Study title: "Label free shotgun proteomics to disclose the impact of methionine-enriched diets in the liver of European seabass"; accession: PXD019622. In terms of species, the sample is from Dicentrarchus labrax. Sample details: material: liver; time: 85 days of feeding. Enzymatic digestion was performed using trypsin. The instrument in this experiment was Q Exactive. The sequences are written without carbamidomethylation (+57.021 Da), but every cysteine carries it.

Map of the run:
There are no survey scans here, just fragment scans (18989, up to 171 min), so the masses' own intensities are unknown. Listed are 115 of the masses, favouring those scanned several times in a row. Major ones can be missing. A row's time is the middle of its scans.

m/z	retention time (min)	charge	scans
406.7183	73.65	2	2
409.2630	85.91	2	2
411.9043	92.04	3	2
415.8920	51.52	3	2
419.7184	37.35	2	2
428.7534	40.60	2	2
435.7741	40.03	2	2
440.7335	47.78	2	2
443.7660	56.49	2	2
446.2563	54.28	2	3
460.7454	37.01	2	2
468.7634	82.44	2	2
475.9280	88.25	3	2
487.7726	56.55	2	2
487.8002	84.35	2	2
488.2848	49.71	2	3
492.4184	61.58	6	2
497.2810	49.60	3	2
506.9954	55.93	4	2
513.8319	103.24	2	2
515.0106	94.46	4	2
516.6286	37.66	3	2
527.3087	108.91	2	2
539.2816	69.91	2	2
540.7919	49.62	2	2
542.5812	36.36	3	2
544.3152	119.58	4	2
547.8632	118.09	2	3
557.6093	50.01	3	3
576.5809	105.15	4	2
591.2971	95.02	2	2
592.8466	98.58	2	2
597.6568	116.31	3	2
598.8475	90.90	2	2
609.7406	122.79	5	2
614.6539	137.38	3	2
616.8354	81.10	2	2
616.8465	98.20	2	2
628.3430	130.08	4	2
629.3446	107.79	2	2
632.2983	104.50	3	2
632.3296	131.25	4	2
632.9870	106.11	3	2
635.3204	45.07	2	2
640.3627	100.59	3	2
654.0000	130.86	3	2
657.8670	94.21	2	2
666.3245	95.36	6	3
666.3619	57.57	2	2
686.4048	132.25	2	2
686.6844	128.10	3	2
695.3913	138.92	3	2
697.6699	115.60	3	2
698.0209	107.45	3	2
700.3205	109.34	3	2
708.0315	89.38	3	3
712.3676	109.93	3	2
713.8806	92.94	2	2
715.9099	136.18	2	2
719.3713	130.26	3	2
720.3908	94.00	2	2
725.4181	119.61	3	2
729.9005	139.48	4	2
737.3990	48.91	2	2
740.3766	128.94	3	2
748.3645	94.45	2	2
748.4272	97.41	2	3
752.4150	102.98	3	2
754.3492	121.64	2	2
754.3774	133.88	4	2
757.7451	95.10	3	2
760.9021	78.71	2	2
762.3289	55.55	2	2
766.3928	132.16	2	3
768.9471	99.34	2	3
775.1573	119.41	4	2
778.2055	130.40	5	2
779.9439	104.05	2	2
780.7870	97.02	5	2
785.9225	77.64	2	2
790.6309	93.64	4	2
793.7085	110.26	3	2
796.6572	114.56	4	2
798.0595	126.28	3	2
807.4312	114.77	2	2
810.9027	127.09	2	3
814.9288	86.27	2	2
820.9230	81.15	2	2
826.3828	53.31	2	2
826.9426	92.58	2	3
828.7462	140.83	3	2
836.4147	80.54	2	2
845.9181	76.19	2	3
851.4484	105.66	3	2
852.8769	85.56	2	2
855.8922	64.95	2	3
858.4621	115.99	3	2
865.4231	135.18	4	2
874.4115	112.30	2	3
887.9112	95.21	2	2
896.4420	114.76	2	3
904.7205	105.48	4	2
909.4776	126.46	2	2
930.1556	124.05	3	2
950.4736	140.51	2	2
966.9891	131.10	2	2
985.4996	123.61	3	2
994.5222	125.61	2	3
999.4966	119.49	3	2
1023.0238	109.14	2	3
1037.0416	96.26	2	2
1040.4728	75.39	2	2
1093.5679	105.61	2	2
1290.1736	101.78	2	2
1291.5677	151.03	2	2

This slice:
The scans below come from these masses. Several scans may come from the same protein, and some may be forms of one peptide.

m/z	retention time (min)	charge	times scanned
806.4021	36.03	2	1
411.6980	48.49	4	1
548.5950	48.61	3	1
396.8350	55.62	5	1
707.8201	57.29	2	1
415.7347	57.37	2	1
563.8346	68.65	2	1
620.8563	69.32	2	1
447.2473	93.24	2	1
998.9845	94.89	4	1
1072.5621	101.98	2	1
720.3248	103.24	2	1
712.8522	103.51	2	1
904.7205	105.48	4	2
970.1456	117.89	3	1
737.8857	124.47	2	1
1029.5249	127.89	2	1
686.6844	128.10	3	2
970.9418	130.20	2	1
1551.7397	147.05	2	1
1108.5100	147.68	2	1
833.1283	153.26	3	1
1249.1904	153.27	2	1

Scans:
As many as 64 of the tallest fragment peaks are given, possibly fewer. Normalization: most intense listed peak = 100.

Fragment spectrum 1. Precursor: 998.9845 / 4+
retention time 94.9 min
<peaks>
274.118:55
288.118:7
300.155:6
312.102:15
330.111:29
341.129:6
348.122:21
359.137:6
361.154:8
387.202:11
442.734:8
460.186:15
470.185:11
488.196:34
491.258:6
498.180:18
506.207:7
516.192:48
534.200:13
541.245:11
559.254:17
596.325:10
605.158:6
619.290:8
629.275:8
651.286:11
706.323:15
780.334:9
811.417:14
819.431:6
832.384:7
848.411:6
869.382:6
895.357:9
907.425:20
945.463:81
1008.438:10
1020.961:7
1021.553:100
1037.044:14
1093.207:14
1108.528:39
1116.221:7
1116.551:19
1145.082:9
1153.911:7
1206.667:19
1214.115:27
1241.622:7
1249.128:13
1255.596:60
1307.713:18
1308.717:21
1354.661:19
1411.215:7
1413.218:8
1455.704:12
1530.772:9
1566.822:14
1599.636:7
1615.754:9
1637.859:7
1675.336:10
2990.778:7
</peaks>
Shortlist:
1. EMSWIADTYANTIAHTDINAHACVTGKPISQGGIHGR	fairly confident
Labelled peaks: 596.325 = y6, 811.417 = y8 +SQ, 1021.553 = y10 +PI, 1206.667 = y12 +GK, 1307.713 = y13 +T, 1566.822 = y15 +CV, 1637.859 = y16 +A, 819.431 = y16++, 1037.044 = y20++, 1145.082 = y22++ +TD, 1249.128 = y24++ +AH, 1413.218 = y27++ +NTI, 1116.221 = y32+++, 1153.911 = y33+++ +I, 348.122 = b3 +EMS, 534.200 = b4 +W, 330.111 = b3-H2O, 516.192 = b4-H2O, 629.275 = b5-H2O, 506.207 = a4, 288.118 = int. ADT, 300.155 = int. IAD, 361.154 = int. CVT, 387.202 = int. SWI, 1116.551 = y32+++ iso1, 1308.717 = y13 iso1

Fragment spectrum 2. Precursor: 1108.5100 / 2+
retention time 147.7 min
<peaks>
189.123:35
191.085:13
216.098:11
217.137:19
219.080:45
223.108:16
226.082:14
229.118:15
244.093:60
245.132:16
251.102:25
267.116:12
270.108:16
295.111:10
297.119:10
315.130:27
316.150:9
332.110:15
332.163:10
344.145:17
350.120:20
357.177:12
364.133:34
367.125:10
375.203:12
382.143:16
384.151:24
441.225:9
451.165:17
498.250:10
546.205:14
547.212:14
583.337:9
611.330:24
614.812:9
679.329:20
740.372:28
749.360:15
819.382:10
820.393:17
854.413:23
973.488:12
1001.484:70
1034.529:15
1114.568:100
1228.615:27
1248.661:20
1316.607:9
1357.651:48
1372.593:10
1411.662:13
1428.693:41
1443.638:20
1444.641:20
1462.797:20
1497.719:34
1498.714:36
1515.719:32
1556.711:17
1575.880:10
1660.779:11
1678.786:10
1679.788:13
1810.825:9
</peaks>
Shortlist:
1. GVFHGIENFINEASYMSMLG	confident
Labelled peaks: 189.123 = y2 +LG, 441.225 = b4, 498.250 = b5 +G, 611.330 = b6 +I, 740.372 = b7 +E, 854.413 = b8 +N, 1001.484 = b9 +F, 1114.568 = b10 +I, 1228.615 = b11 +N, 614.812 = b11++, 1357.651 = b12 +E, 679.329 = b12++, 1428.693 = b13 +A, 1515.719 = b14 +S, 1678.786 = b15 +Y, 1411.662 = b13-NH3, 1497.719 = b14-H2O, 749.360 = b14-H2O++, 1660.779 = b15-H2O, 583.337 = a6, 973.488 = a9, 191.085 = int. MS-CO, 216.098 = int. EN-CO, 217.137 = int. ML-CO, 219.080 = int. MS, 223.108 = int. SY-CO, 226.082 = int. EN-H2O, 244.093 = int. EN, 245.132 = int. ML, 251.102 = int. SY, 267.116 = int. YM-CO, 295.111 = int. YM, 297.119 = int. NEA-H2O, 315.130 = int. NEA, 332.110 = int. MSM-H2O, 332.163 = int. SML, 350.120 = int. MSM, 357.177 = int. IEN, 364.133 = int. SYM-H2O, 375.203 = int. NFI, 382.143 = int. SYM, 1498.714 = b14-H2O iso1, 1679.788 = b15 iso1

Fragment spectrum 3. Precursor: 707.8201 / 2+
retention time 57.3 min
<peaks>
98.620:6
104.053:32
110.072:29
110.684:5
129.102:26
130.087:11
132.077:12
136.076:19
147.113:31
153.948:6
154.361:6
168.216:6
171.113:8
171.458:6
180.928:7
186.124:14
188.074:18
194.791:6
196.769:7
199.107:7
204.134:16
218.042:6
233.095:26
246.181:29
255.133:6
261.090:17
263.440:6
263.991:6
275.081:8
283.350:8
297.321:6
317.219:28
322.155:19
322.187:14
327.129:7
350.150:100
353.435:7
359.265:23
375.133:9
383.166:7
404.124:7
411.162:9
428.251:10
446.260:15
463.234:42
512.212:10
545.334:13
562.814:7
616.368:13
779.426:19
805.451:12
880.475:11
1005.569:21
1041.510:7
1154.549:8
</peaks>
Shortlist:
1. MENCTYAVELGK	confident
Labelled peaks: 147.113 = y1 +K, 204.134 = y2 +G, 317.219 = y3 +L, 446.260 = y4 +E, 545.334 = y5 +V, 616.368 = y6 +A, 779.426 = y7 +Y, 880.475 = y8 +T, 1154.549 = y10 +NC, 261.090 = b2 +ME, 375.133 = b3 +N, 129.102 = y1-H2O, 130.087 = y1-NH3, 186.124 = y2-H2O, 428.251 = y4-H2O, 233.095 = a2, 404.124 = int. ENC, 104.053 = imm(M), 136.076 = imm(Y)

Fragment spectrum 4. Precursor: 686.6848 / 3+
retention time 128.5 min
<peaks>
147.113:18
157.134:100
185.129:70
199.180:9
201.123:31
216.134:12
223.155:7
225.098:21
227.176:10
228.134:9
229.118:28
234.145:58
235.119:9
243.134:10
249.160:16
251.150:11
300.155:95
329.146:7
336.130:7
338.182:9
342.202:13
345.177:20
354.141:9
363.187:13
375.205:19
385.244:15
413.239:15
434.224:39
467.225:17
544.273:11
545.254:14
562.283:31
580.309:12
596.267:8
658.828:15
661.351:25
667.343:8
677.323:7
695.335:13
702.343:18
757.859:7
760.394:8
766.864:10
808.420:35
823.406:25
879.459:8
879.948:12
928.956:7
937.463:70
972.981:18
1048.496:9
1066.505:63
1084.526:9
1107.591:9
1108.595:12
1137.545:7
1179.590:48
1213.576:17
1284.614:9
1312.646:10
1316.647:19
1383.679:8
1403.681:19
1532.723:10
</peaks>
Shortlist:
1. LADLLESHLEEFVQAESK	confident
Labelled peaks: 147.113 = y1 +K, 234.145 = y2 +S, 363.187 = y3 +E, 434.224 = y4 +A, 562.283 = y5 +Q, 661.351 = y6 +V, 808.420 = y7 +F, 937.463 = y8 +E, 1066.505 = y9 +E, 1179.590 = y10 +L, 1316.647 = y11 +H, 658.828 = y11++, 1403.681 = y12 +S, 702.343 = y12++, 1532.723 = y13 +E, 766.864 = y13++, 823.406 = y14++ +L, 879.948 = y15++ +L, 972.981 = y17++ +AD, 185.129 = b2 +LA, 300.155 = b3 +D, 413.239 = b4 +L, 879.459 = b8, 216.134 = y2-H2O, 345.177 = y3-H2O, 544.273 = y5-H2O, 545.254 = y5-NH3, 1048.496 = y9-H2O, 757.859 = y13-H2O++, 928.956 = y16-NH3++, 157.134 = a2, 385.244 = a4, 199.180 = int. LL-CO, 201.123 = int. DL-CO, 223.155 = int. HL-CO, 225.098 = int. SH, 227.176 = int. LL, 228.134 = int. VQ, 229.118 = int. DL, 243.134 = int. LE, 251.150 = int. HL, 329.146 = int. QAE, 336.130 = int. ESH-H2O, 338.182 = int. SHL, 342.202 = int. DLL, 354.141 = int. ESH, 375.205 = int. FVQ, 467.225 = int. LESH

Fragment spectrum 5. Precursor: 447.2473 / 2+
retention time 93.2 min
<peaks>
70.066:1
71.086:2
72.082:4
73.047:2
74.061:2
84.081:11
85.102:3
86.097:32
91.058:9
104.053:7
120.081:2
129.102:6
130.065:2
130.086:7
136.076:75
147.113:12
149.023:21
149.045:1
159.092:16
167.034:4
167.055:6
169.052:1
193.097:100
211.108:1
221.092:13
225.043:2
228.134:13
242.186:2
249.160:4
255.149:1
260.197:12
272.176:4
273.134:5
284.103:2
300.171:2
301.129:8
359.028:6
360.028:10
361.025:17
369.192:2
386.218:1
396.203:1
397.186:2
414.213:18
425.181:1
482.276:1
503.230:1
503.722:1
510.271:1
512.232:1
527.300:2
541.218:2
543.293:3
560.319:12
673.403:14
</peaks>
Shortlist:
1. GYLNWLK	fairly confident
Labelled peaks: 147.113 = y1 +K, 260.197 = y2 +L, 560.319 = y4 +NW, 673.403 = y5 +L, 221.092 = b2 +GY, 129.102 = y1-H2O, 130.086 = y1-NH3, 242.186 = y2-H2O, 543.293 = y4-NH3, 193.097 = a2, 228.134 = int. LN, 272.176 = int. WL-CO, 273.134 = int. NW-CO, 300.171 = int. WL, 301.129 = int. NW, 414.213 = int. LNW, 527.300 = int. LNWL, 84.081 = imm(K-NH3), 86.097 = imm(L/I), 136.076 = imm(Y), 159.092 = imm(W)

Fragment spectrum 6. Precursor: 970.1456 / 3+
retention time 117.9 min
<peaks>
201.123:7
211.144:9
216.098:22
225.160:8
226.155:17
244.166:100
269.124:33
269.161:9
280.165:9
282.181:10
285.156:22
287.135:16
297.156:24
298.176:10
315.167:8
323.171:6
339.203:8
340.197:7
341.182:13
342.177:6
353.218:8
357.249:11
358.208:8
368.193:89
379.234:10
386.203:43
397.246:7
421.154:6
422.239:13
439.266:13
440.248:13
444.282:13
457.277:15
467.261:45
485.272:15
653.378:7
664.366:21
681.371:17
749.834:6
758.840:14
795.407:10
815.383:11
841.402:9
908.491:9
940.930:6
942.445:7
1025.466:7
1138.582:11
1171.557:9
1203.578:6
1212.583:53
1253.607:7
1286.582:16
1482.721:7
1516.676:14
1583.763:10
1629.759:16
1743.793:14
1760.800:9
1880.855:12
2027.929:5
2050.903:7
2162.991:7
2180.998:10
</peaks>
Shortlist:
1. VANTVPLSVFHCTTQDTELMGYSIPK	confident
Labelled peaks: 244.166 = y2 +PK, 357.249 = y3 +I, 444.282 = y4 +S, 664.366 = y6 +GY, 795.407 = y7 +M, 908.491 = y8 +L, 1138.582 = y10 +TE, 1253.607 = y11 +D, 1482.721 = y13 +TQ, 1583.763 = y14 +T, 1743.793 = y15 +C, 1880.855 = y16 +H, 940.930 = y16++, 2027.929 = y17 +F, 1212.583 = y21++, 285.156 = b3 +VAN, 386.203 = b4 +T, 485.272 = b5 +V, 226.155 = y2-H2O, 1203.578 = y21-H2O++, 368.193 = b4-H2O, 467.261 = b5-H2O, 358.208 = a4, 457.277 = a5, 201.123 = int. TV, 211.144 = int. PL, 216.098 = int. NT, 269.124 = int. ANT-H2O, 280.165 = int. TVP-H2O, 287.135 = int. ANT, 297.156 = int. NTV-H2O, 298.176 = int. TVP, 315.167 = int. NTV, 397.246 = int. VPLS, 681.371 = int. PLSVFH

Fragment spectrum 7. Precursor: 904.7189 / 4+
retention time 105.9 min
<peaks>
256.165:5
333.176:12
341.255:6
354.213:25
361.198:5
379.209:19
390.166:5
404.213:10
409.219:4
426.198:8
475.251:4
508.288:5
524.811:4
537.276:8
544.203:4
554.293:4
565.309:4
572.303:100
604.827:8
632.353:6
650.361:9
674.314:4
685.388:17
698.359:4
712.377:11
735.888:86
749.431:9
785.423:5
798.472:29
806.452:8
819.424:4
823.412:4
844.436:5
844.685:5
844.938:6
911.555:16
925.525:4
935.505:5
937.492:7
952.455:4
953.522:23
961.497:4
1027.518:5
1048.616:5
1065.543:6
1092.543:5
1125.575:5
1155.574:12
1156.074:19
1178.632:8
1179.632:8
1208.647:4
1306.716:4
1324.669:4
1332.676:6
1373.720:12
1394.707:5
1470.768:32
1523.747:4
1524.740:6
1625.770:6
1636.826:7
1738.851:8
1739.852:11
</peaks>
Shortlist:
1. LQHGTIVGFPGAKPYEGNILEADCHILIPAAGEK	confident
Labelled peaks: 333.176 = y3 +GEK, 404.213 = y4 +A, 475.251 = y5 +A, 572.303 = y6 +P, 685.388 = y7 +I, 798.472 = y8 +L, 911.555 = y9 +I, 1048.616 = y10 +H, 524.811 = y10++, 1208.647 = y11 +C, 604.827 = y11++, 1394.707 = y13 +AD, 1523.747 = y14 +E, 1636.826 = y15 +L, 1155.574 = y21++, 1125.575 = y32+++, 844.436 = y32++++, 379.209 = b3 +LQH, 537.276 = b5 +GT, 650.361 = b6 +I, 749.431 = b7 +V, 806.452 = b8 +G, 953.522 = b9 +F, 1178.632 = b12 +PGA, 1306.716 = b13 +K, 361.198 = b3-H2O, 632.353 = b6-H2O, 935.505 = b9-H2O, 925.525 = a9, 354.213 = int. PGAK, 390.166 = int. PYE, 409.219 = int. HGTI, 426.198 = int. PAAGE, 674.314 = int. PYEGNI, 844.685 = y32++++ iso1, 844.938 = y32++++ iso2, 1156.074 = y21++ iso1, 1179.632 = b12 iso1, 1524.740 = y14 iso1

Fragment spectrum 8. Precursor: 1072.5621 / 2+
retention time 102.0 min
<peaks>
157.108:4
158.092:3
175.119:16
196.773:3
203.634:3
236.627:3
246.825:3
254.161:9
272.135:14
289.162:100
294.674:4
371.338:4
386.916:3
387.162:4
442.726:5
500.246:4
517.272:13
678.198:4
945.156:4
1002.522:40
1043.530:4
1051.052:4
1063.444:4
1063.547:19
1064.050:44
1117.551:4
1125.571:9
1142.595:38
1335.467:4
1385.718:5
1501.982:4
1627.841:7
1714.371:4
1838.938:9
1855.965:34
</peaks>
Shortlist:
1. RPFTQNLGLDSVGIELDNR	fairly confident
Labelled peaks: 175.119 = y1 +R, 289.162 = y2 +N, 517.272 = y4 +LD, 1002.522 = y9, 1117.551 = y10 +D, 254.161 = b2 +RP, 1142.595 = b10, 1385.718 = b13 +SVG, 1627.841 = b15 +IE, 1855.965 = b17 +LD, 157.108 = y1-H2O, 158.092 = y1-NH3, 272.135 = y2-NH3, 387.162 = y3-NH3, 500.246 = y4-NH3, 1125.571 = b10-NH3, 1838.938 = b17-NH3, 1063.547 = prec-H2O++, 1064.050 = prec-NH3++

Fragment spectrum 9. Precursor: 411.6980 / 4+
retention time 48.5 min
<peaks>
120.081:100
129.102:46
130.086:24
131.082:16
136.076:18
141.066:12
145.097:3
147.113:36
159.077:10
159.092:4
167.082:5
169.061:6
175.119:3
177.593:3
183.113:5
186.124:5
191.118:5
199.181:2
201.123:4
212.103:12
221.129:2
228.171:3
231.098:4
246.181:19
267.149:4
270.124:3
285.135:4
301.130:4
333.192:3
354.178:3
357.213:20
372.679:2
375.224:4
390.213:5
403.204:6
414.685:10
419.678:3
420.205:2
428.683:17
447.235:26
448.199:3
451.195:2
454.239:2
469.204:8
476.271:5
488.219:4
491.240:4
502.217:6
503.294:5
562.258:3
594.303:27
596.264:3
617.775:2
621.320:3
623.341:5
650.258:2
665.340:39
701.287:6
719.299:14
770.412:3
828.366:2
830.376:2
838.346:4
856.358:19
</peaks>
Shortlist:
1. EGGKDSYHFFTEVK	confident
Labelled peaks: 147.113 = y1 +K, 246.181 = y2 +V, 375.224 = y3 +E, 476.271 = y4 +T, 623.341 = y5 +F, 770.412 = y6 +F, 454.239 = y7++ +H, 129.102 = y1-H2O, 130.086 = y1-NH3, 228.171 = y2-H2O, 357.213 = y3-H2O, 169.061 = b2-H2O, 354.178 = b4-H2O, 177.593 = b4-H2O++, 469.204 = b5-H2O, 719.299 = b7-H2O, 856.358 = b8-H2O, 428.683 = b8-H2O++, 502.217 = b9-H2O++, 159.077 = a2, 186.124 = int. GK, 231.098 = int. TE, 285.135 = int. HF, 301.130 = int. YH, 448.199 = int. YHF, 120.081 = imm(F), 136.076 = imm(Y)

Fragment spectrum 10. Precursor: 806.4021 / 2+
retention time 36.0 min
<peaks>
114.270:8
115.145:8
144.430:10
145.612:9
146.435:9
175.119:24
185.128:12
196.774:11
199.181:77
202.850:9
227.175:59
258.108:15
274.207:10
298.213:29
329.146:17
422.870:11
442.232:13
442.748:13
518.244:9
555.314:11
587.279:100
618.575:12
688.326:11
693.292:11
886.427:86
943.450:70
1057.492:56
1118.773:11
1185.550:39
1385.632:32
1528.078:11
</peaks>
Shortlist:
1. IIAEGANGPTTPEADR	confident
Labelled peaks: 175.119 = y1 +R, 587.279 = y5, 688.326 = y6 +T, 886.427 = y8 +PT, 943.450 = y9 +G, 1057.492 = y10 +N, 1185.550 = y12 +GA, 1385.632 = y14 +AE, 227.175 = b2 +II, 298.213 = b3 +A, 555.314 = b6 +EGA, 199.181 = a2, 185.128 = int. IA, 258.108 = int. AEG, 329.146 = int. AEGA

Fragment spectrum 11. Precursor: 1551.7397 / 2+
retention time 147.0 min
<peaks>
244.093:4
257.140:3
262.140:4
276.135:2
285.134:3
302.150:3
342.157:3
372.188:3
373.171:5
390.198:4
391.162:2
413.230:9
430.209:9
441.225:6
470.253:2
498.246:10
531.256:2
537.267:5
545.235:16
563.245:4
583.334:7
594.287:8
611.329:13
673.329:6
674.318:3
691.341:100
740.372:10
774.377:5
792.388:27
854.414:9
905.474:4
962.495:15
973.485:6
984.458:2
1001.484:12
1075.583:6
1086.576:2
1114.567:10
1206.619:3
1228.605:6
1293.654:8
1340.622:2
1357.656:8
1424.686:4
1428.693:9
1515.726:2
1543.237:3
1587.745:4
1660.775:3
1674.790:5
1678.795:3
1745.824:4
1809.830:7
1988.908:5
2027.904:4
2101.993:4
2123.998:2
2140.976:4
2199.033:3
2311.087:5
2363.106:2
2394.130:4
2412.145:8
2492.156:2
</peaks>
Compared with scan 2, this peptide measures about 886.46 Da heavier. Shared peaks include that scan's b8, b9, b10, b11, b12, b13, b14 and b15. Moved by the same mass: scan 2's y2 to 1075.583 (y10 here).
Shortlist:
1. GVFHGIENFINEASYMSMLGLTPGFQDK	confident
Labelled peaks: 262.140 = y2 +DK, 390.198 = y3 +Q, 537.267 = y4 +F, 594.287 = y5 +G, 691.341 = y6 +P, 792.388 = y7 +T, 905.474 = y8 +L, 962.495 = y9 +G, 1075.583 = y10 +L, 1206.619 = y11 +M, 1293.654 = y12 +S, 1424.686 = y13 +M, 1587.745 = y14 +Y, 1674.790 = y15 +S, 1745.824 = y16 +A, 1988.908 = y18 +NE, 2101.993 = y19 +I, 2363.106 = y21 +NF, 2492.156 = y22 +E, 441.225 = b4, 498.246 = b5 +G, 611.329 = b6 +I, 740.372 = b7 +E, 854.414 = b8 +N, 1001.484 = b9 +F, 1114.567 = b10 +I, 1228.605 = b11 +N, 1357.656 = b12 +E, 1428.693 = b13 +A, 1515.726 = b14 +S, 1678.795 = b15 +Y, 1809.830 = b16 +M, 2027.904 = b18 +SM, 2140.976 = b19 +L, 2311.087 = b21 +GL, 2412.145 = b22 +T, 372.188 = y3-H2O, 373.171 = y3-NH3, 673.329 = y6-H2O, 674.318 = y6-NH3, 774.377 = y7-H2O, 984.458 = b9-NH3, 1340.622 = b12-NH3, 1660.775 = b15-H2O, 2394.130 = b22-H2O, 413.230 = a4, 470.253 = a5, 583.334 = a6, 973.485 = a9, 1086.576 = a10, 1543.237 = prec-NH3++, 244.093 = int. EN, 257.140 = int. FH-CO, 276.135 = int. FQ, 285.134 = int. FH, 302.150 = int. PGF, 342.157 = int. FHG, 391.162 = int. ENF, 430.209 = int. PGFQ, 545.235 = int. PGFQD

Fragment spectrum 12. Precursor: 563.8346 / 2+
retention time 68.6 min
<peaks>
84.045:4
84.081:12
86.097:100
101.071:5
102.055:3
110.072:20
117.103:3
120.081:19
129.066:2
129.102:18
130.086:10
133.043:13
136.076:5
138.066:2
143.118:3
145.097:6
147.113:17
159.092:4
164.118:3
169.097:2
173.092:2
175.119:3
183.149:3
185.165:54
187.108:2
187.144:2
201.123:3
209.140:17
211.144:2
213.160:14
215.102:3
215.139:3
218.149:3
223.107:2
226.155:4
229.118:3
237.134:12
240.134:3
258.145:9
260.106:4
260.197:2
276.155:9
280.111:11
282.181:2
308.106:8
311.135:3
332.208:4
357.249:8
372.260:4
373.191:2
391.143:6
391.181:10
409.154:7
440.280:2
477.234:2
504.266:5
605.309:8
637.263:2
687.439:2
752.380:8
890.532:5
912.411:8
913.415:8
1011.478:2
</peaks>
Shortlist:
1. HVLSVSFPIK	tentative
Labelled peaks: 147.113 = y1 +K, 260.197 = y2 +I, 357.249 = y3 +P, 890.532 = y8, 237.134 = b2 +HV, 129.102 = y1-H2O, 130.086 = y1-NH3, 332.208 = b3-H2O, 209.140 = a2, 169.097 = int. SV-H2O, 183.149 = int. PI-CO, 185.165 = int. VL-CO, 187.108 = int. SV, 201.123 = int. LS, 211.144 = int. PI, 213.160 = int. VL, 84.081 = imm(K-NH3), 86.097 = imm(L/I), 110.072 = imm(H), 120.081 = imm(F)

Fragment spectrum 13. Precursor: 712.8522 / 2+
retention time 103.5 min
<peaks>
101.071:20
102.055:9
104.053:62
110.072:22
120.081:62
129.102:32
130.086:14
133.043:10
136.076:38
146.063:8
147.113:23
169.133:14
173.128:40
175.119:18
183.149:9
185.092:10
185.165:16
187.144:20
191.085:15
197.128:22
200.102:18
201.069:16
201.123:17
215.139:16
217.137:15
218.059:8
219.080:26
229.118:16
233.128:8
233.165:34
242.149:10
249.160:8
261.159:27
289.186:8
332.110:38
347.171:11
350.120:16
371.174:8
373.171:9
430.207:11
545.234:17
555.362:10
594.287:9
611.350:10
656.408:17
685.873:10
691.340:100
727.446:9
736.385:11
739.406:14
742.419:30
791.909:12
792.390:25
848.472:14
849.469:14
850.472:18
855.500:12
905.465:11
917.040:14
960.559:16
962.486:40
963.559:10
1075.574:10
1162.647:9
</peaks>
Against scan 11, this peptide measures about 1677.77 Da lighter. Recurring here: scan 11's y5, y6, y7, y8, y9 and y10. Shifted by that mass: that scan's b18 to 350.120 (b3 here).
Shortlist:
1. MSMLGLTPGFQDK	confident
Labelled peaks: 147.113 = y1 +K, 594.287 = y5, 691.340 = y6 +P, 792.390 = y7 +T, 905.465 = y8 +L, 962.486 = y9 +G, 1075.574 = y10 +L, 219.080 = b2 +MS, 350.120 = b3 +M, 129.102 = y1-H2O, 130.086 = y1-NH3, 373.171 = y3-NH3, 201.069 = b2-H2O, 332.110 = b3-H2O, 191.085 = a2, 430.207 = int. PGFQ, 545.234 = int. PGFQD, 101.071 = imm(Q), 104.053 = imm(M), 120.081 = imm(F)

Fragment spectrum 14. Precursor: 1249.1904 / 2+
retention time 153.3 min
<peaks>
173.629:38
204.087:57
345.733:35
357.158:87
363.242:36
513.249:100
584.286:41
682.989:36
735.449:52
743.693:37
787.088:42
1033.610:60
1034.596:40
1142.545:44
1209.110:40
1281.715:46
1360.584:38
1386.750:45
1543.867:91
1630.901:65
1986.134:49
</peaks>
Shortlist:
1. CPVGVAGLISPWNLPLYLLTWK	fairly confident
Labelled peaks: 1033.610 = y8, 1543.867 = y12, 1630.901 = y13 +S, 357.158 = b3 +CPV, 513.249 = b5 +GV, 584.286 = b6 +A

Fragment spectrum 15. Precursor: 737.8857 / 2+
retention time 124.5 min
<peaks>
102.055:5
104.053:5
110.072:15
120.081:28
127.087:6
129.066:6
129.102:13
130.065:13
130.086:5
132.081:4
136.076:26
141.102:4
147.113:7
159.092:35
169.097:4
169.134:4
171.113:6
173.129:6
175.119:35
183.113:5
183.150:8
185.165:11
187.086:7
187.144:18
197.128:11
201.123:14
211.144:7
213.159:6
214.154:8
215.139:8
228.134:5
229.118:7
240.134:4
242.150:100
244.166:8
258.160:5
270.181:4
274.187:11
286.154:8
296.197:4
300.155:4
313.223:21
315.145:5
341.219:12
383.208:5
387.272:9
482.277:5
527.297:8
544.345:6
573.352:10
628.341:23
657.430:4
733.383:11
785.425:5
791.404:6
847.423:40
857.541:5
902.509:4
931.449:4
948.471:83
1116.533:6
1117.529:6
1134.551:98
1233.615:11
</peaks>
Shortlist:
1. AGLVWTNCWLVR	confident
Labelled peaks: 175.119 = y1 +R, 274.187 = y2 +V, 387.272 = y3 +L, 573.352 = y4 +W, 733.383 = y5 +C, 847.423 = y6 +N, 948.471 = y7 +T, 1134.551 = y8 +W, 1233.615 = y9 +V, 129.066 = b2 +AG, 242.150 = b3 +L, 341.219 = b4 +V, 527.297 = b5 +W, 628.341 = b6 +T, 931.449 = y7-NH3, 1116.533 = y8-H2O, 1117.529 = y8-NH3, 214.154 = a3, 313.223 = a4, 171.113 = int. GL, 185.165 = int. LV-CO, 213.159 = int. LV, 258.160 = int. VW-CO, 270.181 = int. GLV, 286.154 = int. VW, 159.092 = imm(W)

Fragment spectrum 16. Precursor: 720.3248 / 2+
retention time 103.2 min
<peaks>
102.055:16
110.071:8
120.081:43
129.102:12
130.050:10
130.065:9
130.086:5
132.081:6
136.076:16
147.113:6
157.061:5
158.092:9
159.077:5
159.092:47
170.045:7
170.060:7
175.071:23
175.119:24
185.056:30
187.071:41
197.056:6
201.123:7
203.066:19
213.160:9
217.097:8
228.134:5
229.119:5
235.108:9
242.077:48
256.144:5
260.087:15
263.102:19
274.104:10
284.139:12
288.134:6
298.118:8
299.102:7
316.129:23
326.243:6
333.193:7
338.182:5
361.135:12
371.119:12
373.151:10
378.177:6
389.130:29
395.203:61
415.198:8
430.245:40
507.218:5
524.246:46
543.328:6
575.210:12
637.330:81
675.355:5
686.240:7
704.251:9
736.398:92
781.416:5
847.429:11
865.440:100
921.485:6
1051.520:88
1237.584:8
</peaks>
Shortlist:
1. DSGEWEVIEGYR	confident
Labelled peaks: 175.119 = y1 +R, 338.182 = y2 +Y, 395.203 = y3 +G, 524.246 = y4 +E, 637.330 = y5 +I, 736.398 = y6 +V, 865.440 = y7 +E, 1051.520 = y8 +W, 1237.584 = y10 +GE, 203.066 = b2 +DS, 260.087 = b3 +G, 389.130 = b4 +E, 575.210 = b5 +W, 704.251 = b6 +E, 158.092 = y1-NH3, 378.177 = y3-NH3, 507.218 = y4-NH3, 847.429 = y7-H2O, 185.056 = b2-H2O, 242.077 = b3-H2O, 371.119 = b4-H2O, 686.240 = b6-H2O, 175.071 = a2, 361.135 = a4, 159.077 = int. GE-CO, 187.071 = int. GE, 201.123 = int. EV-CO, 213.160 = int. VI, 229.119 = int. EV, 274.104 = int. SGE, 288.134 = int. EW-CO, 298.118 = int. EW-H2O, 316.129 = int. EW, 373.151 = int. GEW, 415.198 = int. WEV, 102.055 = imm(E), 136.076 = imm(Y), 159.092 = imm(W)

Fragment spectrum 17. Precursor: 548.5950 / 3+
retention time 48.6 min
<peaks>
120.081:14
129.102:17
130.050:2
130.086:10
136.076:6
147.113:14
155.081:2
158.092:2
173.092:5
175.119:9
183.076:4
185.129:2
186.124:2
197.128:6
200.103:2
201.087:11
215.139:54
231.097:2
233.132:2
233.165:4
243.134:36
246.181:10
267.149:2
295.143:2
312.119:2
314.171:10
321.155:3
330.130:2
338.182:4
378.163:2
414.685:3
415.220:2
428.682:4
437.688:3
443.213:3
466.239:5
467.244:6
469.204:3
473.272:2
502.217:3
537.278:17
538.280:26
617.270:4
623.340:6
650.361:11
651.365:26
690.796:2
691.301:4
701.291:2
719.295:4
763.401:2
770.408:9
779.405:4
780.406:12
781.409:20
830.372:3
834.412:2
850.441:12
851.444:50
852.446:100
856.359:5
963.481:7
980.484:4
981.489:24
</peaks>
Same neutral mass as scan 9, at another charge and at about the same time. Recurring here: that scan's y1, y2, y5 and y6.
Shortlist:
1. EGGKDSYHFFTEVK	fairly confident
Labelled peaks: 147.113 = y1 +K, 246.181 = y2 +V, 623.340 = y5 +FTE, 770.408 = y6 +F, 437.688 = b8++, 129.102 = y1-H2O, 130.086 = y1-NH3, 469.204 = b5-H2O, 719.295 = b7-H2O, 856.359 = b8-H2O, 428.682 = b8-H2O++, 502.217 = b9-H2O++, 690.796 = b12-H2O++, 120.081 = imm(F), 136.076 = imm(Y)

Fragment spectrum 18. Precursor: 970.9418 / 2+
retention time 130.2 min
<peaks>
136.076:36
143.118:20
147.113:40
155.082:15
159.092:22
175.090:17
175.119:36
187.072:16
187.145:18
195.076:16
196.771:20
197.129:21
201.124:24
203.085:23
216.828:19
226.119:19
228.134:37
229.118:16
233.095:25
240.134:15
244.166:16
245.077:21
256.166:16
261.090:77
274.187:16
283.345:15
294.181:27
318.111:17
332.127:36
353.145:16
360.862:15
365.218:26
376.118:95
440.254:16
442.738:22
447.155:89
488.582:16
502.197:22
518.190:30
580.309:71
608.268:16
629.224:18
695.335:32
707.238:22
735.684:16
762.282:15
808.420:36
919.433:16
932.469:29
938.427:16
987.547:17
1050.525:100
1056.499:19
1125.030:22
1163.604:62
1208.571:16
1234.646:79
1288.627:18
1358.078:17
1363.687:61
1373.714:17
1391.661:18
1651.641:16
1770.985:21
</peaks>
Shortlist:
1. MEDAMEAINQLDNTAFK	confident
Labelled peaks: 147.113 = y1 +K, 294.181 = y2 +F, 365.218 = y3 +A, 580.309 = y5 +NT, 695.335 = y6 +D, 808.420 = y7 +L, 1050.525 = y9 +NQ, 1163.604 = y10 +I, 1234.646 = y11 +A, 1363.687 = y12 +E, 261.090 = b2 +ME, 376.118 = b3 +D, 447.155 = b4 +A, 707.238 = b6 +ME, 233.095 = a2, 175.090 = int. AM-CO, 187.072 = int. DA, 201.124 = int. LD-CO, 203.085 = int. AM, 228.134 = int. IN, 229.118 = int. LD, 245.077 = int. ED, 318.111 = int. DAM, 332.127 = int. AME

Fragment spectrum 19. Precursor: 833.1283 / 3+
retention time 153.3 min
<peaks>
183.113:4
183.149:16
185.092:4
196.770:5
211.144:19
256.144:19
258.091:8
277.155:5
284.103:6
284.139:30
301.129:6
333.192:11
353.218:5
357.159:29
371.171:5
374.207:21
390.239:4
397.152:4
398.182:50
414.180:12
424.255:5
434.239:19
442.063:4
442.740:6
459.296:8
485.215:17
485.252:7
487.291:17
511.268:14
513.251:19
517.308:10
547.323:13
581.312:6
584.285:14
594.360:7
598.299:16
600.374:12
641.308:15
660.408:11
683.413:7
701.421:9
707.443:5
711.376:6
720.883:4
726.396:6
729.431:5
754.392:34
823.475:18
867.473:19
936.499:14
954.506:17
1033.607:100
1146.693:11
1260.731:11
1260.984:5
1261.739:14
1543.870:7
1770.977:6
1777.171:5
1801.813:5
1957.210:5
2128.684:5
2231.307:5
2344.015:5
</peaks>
Same neutral mass as scan 14, in a different charge state and at about the same time. The peaks in common include scan 14's b3, b5, b6, y8 and y12.
Shortlist:
1. CPVGVAGLISPWNLPLYLLTWK	confident
Labelled peaks: 333.192 = y2 +WK, 434.239 = y3 +T, 547.323 = y4 +L, 660.408 = y5 +L, 823.475 = y6 +Y, 1033.607 = y8 +PL, 517.308 = y8++, 1146.693 = y9 +L, 1260.731 = y10 +N, 1543.870 = y12 +PW, 258.091 = b2 +CP, 357.159 = b3 +V, 414.180 = b4 +G, 513.251 = b5 +V, 584.285 = b6 +A, 641.308 = b7 +G, 754.392 = b8 +L, 867.473 = b9 +I, 954.506 = b10 +S, 936.499 = b10-H2O, 485.252 = a5, 726.396 = a8, 183.149 = int. LP-CO, 185.092 = int. SP, 211.144 = int. LP, 256.144 = int. PW-CO, 277.155 = int. LY, 284.139 = int. PW, 301.129 = int. WN, 353.218 = int. PVGV, 371.171 = int. SPW, 374.207 = int. PLY, 390.239 = int. LYL, 398.182 = int. PWN, 424.255 = int. PVGVA, 485.215 = int. SPWN, 487.291 = int. LPLY, 511.268 = int. PWNL, 600.374 = int. PLYLL, 701.421 = int. PLYLLT, 1261.739 = y10 iso1

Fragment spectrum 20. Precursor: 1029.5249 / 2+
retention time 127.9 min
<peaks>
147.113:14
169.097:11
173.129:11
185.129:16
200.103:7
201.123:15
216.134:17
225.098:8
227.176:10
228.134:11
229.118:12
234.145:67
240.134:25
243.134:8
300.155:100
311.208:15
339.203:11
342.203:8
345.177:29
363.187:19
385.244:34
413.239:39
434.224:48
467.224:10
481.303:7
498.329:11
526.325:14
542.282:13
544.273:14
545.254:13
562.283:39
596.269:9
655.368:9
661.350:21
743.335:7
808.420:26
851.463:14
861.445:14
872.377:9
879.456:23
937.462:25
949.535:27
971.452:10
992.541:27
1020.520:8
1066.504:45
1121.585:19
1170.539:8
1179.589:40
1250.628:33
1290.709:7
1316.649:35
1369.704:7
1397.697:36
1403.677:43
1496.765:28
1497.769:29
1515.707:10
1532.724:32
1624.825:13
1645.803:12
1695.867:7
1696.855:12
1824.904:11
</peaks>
Same neutral mass as scan 4, in a different charge state. The peaks in common include that scan's y6, y7, y8, y9, y10, y11, y12 and y13.
Shortlist:
1. LADLLESHLEEFVQAESK	confident
Labelled peaks: 147.113 = y1 +K, 234.145 = y2 +S, 363.187 = y3 +E, 434.224 = y4 +A, 562.283 = y5 +Q, 661.350 = y6 +V, 808.420 = y7 +F, 937.462 = y8 +E, 1066.504 = y9 +E, 1179.589 = y10 +L, 1316.649 = y11 +H, 1403.677 = y12 +S, 1532.724 = y13 +E, 1645.803 = y14 +L, 185.129 = b2 +LA, 300.155 = b3 +D, 413.239 = b4 +L, 526.325 = b5 +L, 655.368 = b6 +E, 879.456 = b8 +SH, 992.541 = b9 +L, 1121.585 = b10 +E, 1250.628 = b11 +E, 1397.697 = b12 +F, 1496.765 = b13 +V, 1624.825 = b14 +Q, 1695.867 = b15 +A, 1824.904 = b16 +E, 216.134 = y2-H2O, 345.177 = y3-H2O, 544.273 = y5-H2O, 545.254 = y5-NH3, 1515.707 = y13-NH3, 861.445 = b8-H2O, 385.244 = a4, 498.329 = a5, 851.463 = a8, 1369.704 = a12, 1020.520 = prec-H2O++, 200.103 = int. QA, 201.123 = int. DL-CO, 225.098 = int. SH, 227.176 = int. LL, 228.134 = int. VQ, 229.118 = int. DL, 243.134 = int. LE, 342.203 = int. DLL, 467.224 = int. LESH, 1497.769 = b13 iso1

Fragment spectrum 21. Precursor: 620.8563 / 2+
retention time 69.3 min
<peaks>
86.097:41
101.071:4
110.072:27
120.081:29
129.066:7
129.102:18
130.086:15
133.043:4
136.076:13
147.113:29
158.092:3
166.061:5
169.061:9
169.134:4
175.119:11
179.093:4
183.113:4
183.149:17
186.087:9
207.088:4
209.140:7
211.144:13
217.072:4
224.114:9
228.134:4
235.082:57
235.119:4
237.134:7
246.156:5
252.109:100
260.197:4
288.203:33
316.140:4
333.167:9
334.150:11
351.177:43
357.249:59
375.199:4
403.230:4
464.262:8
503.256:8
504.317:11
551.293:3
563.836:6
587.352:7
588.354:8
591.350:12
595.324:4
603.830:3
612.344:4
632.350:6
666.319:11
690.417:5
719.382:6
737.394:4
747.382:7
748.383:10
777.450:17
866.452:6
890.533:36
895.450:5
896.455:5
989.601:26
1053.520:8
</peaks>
Shortlist:
1. NHVLSVSFPIK	confident
Labelled peaks: 147.113 = y1 +K, 260.197 = y2 +I, 357.249 = y3 +P, 504.317 = y4 +F, 591.350 = y5 +S, 690.417 = y6 +V, 777.450 = y7 +S, 890.533 = y8 +L, 989.601 = y9 +V, 563.836 = y10++ +H, 252.109 = b2 +NH, 351.177 = b3 +V, 464.262 = b4 +L, 551.293 = b5 +S, 737.394 = b7 +VS, 129.102 = y1-H2O, 130.086 = y1-NH3, 235.082 = b2-NH3, 333.167 = b3-H2O, 334.150 = b3-NH3, 632.350 = b6-H2O, 719.382 = b7-H2O, 866.452 = b8-H2O, 224.114 = a2, 612.344 = prec-NH3++, 183.149 = int. PI-CO, 209.140 = int. HV-CO, 211.144 = int. PI, 237.134 = int. HV, 86.097 = imm(L/I), 110.072 = imm(H), 120.081 = imm(F)

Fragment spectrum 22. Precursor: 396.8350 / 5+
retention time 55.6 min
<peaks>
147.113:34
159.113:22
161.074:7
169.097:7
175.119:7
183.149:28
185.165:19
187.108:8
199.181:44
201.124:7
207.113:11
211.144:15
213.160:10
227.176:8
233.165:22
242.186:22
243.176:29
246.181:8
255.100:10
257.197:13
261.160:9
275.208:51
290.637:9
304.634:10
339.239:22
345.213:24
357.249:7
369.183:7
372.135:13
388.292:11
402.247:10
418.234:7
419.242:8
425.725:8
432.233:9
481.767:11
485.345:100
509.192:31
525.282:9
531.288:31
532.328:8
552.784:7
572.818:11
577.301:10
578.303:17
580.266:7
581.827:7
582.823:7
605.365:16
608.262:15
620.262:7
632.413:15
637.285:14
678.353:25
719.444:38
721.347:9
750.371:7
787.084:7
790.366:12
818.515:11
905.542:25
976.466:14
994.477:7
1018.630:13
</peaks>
Shortlist:
1. IIKPCNHVLSVSFPIKK	confident
Labelled peaks: 147.113 = y1 +K, 275.208 = y2 +K, 388.292 = y3 +I, 485.345 = y4 +P, 243.176 = y4++, 632.413 = y5 +F, 719.444 = y6 +S, 818.515 = y7 +V, 905.542 = y8 +S, 1018.630 = y9 +L, 227.176 = b2 +II, 432.233 = b7++, 481.767 = b8++ +V, 581.827 = b10++ +LS, 257.197 = y2-H2O, 572.818 = b10-H2O++, 199.181 = a2, 159.113 = int. SV-CO, 169.097 = int. SV-H2O, 183.149 = int. PI-CO, 185.165 = int. VL-CO, 187.108 = int. SV, 201.124 = int. LS, 211.144 = int. PI, 213.160 = int. VL, 242.186 = int. IK, 339.239 = int. IKP, 372.135 = int. PCN, 509.192 = int. PCNH, 608.262 = int. PCNHV, 721.347 = int. PCNHVL

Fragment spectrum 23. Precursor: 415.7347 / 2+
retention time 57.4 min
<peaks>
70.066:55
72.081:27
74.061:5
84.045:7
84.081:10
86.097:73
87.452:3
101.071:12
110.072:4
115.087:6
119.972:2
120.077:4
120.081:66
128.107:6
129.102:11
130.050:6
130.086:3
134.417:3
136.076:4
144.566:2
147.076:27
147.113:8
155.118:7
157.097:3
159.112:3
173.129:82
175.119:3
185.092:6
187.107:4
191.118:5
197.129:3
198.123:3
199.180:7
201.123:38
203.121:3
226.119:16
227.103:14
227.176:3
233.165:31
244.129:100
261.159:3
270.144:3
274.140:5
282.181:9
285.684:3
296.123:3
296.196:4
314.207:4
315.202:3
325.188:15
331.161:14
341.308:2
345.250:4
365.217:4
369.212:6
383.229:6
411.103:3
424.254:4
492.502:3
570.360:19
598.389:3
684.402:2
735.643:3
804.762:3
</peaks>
Shortlist:
1. TVLSVSPQ	confident
Labelled peaks: 147.076 = y1 +Q, 244.129 = y2 +P, 331.161 = y3 +S, 201.123 = b2 +TV, 314.207 = b3 +L, 130.050 = y1-NH3, 226.119 = y2-H2O, 227.103 = y2-NH3, 296.196 = b3-H2O, 383.229 = b4-H2O, 74.061 = a1, 173.129 = a2, 157.097 = int. SP-CO, 159.112 = int. SV-CO, 185.092 = int. SP, 187.107 = int. SV, 274.140 = int. SVS, 70.066 = imm(P), 72.081 = imm(V), 84.045 = imm(Q-NH3), 86.097 = imm(L/I), 101.071 = imm(Q)

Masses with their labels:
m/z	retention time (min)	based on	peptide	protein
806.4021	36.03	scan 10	IIAEGANGPTTPEADR	a variant or close relative of glud1b
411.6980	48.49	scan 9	EGGKDSYHFFTEVK	aldh8a1
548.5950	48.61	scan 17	EGGKDSYHFFTEVK	aldh8a1
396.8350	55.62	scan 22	IIKPCNHVLSVSFPIKK	a variant or close relative of glud1b
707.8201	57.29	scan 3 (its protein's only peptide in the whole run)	MENCTYAVELGK	Plastin-3 (A0A8C4F0W4) (rests on one peptide)
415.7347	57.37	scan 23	TVLSVSPQ	Enoyl reductase (ER) domain-containing protein (A0A8P4K828)
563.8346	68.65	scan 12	HVLSVSFPIK (only a guess)	glud1b, if the peptide is right
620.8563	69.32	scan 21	NHVLSVSFPIK	glud1b
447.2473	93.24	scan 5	GYLNWLK	Tumor necrosis factor ligand superfamily member 10 (A0A8C4H9Z6)
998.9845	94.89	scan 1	EMSWIADTYANTIAHTDINAHACVTGKPISQGGIHGR	glud1b
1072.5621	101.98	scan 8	RPFTQNLGLDSVGIELDNR	dldh
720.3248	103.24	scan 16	DSGEWEVIEGYR	a variant or close relative of glud1b
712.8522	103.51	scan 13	MSMLGLTPGFQDK	glud1b
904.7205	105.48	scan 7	LQHGTIVGFPGAKPYEGNILEADCHILIPAAGEK	glud1b
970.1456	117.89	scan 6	VANTVPLSVFHCTTQDTELMGYSIPK	Cytochrome P450 2F2-like (A0A8P4G8B7)
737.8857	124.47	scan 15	AGLVWTNCWLVR	aldh8a1
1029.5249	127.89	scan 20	LADLLESHLEEFVQAESK	aldh8a1
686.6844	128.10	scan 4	LADLLESHLEEFVQAESK	aldh8a1
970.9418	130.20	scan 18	MEDAMEAINQLDNTAFK	rbm4.1
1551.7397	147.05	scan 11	GVFHGIENFINEASYMSMLGLTPGFQDK	glud1b
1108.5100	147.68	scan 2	GVFHGIENFINEASYMSMLG	glud1b
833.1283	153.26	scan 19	CPVGVAGLISPWNLPLYLLTWK	aldh8a1
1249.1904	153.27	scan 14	CPVGVAGLISPWNLPLYLLTWK	aldh8a1

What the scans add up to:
- Scans 1, 2, 7, 10, 11, 13, 16, 21 and 22: 9 peptides of glutamate dehydrogenase [NAD(P)(+)] (glud1b, A0A8C4IDJ8) or of its close relatives. Scan 12 may belong here too.
- Scans 4, 9, 14, 15, 17, 19 and 20: 4 peptides of 2-aminomuconic semialdehyde dehydrogenase (aldh8a1, A0A8C4E694). These scans cover residues 75-92, 142-163, 439-450 and 467-480 of its 486 residues.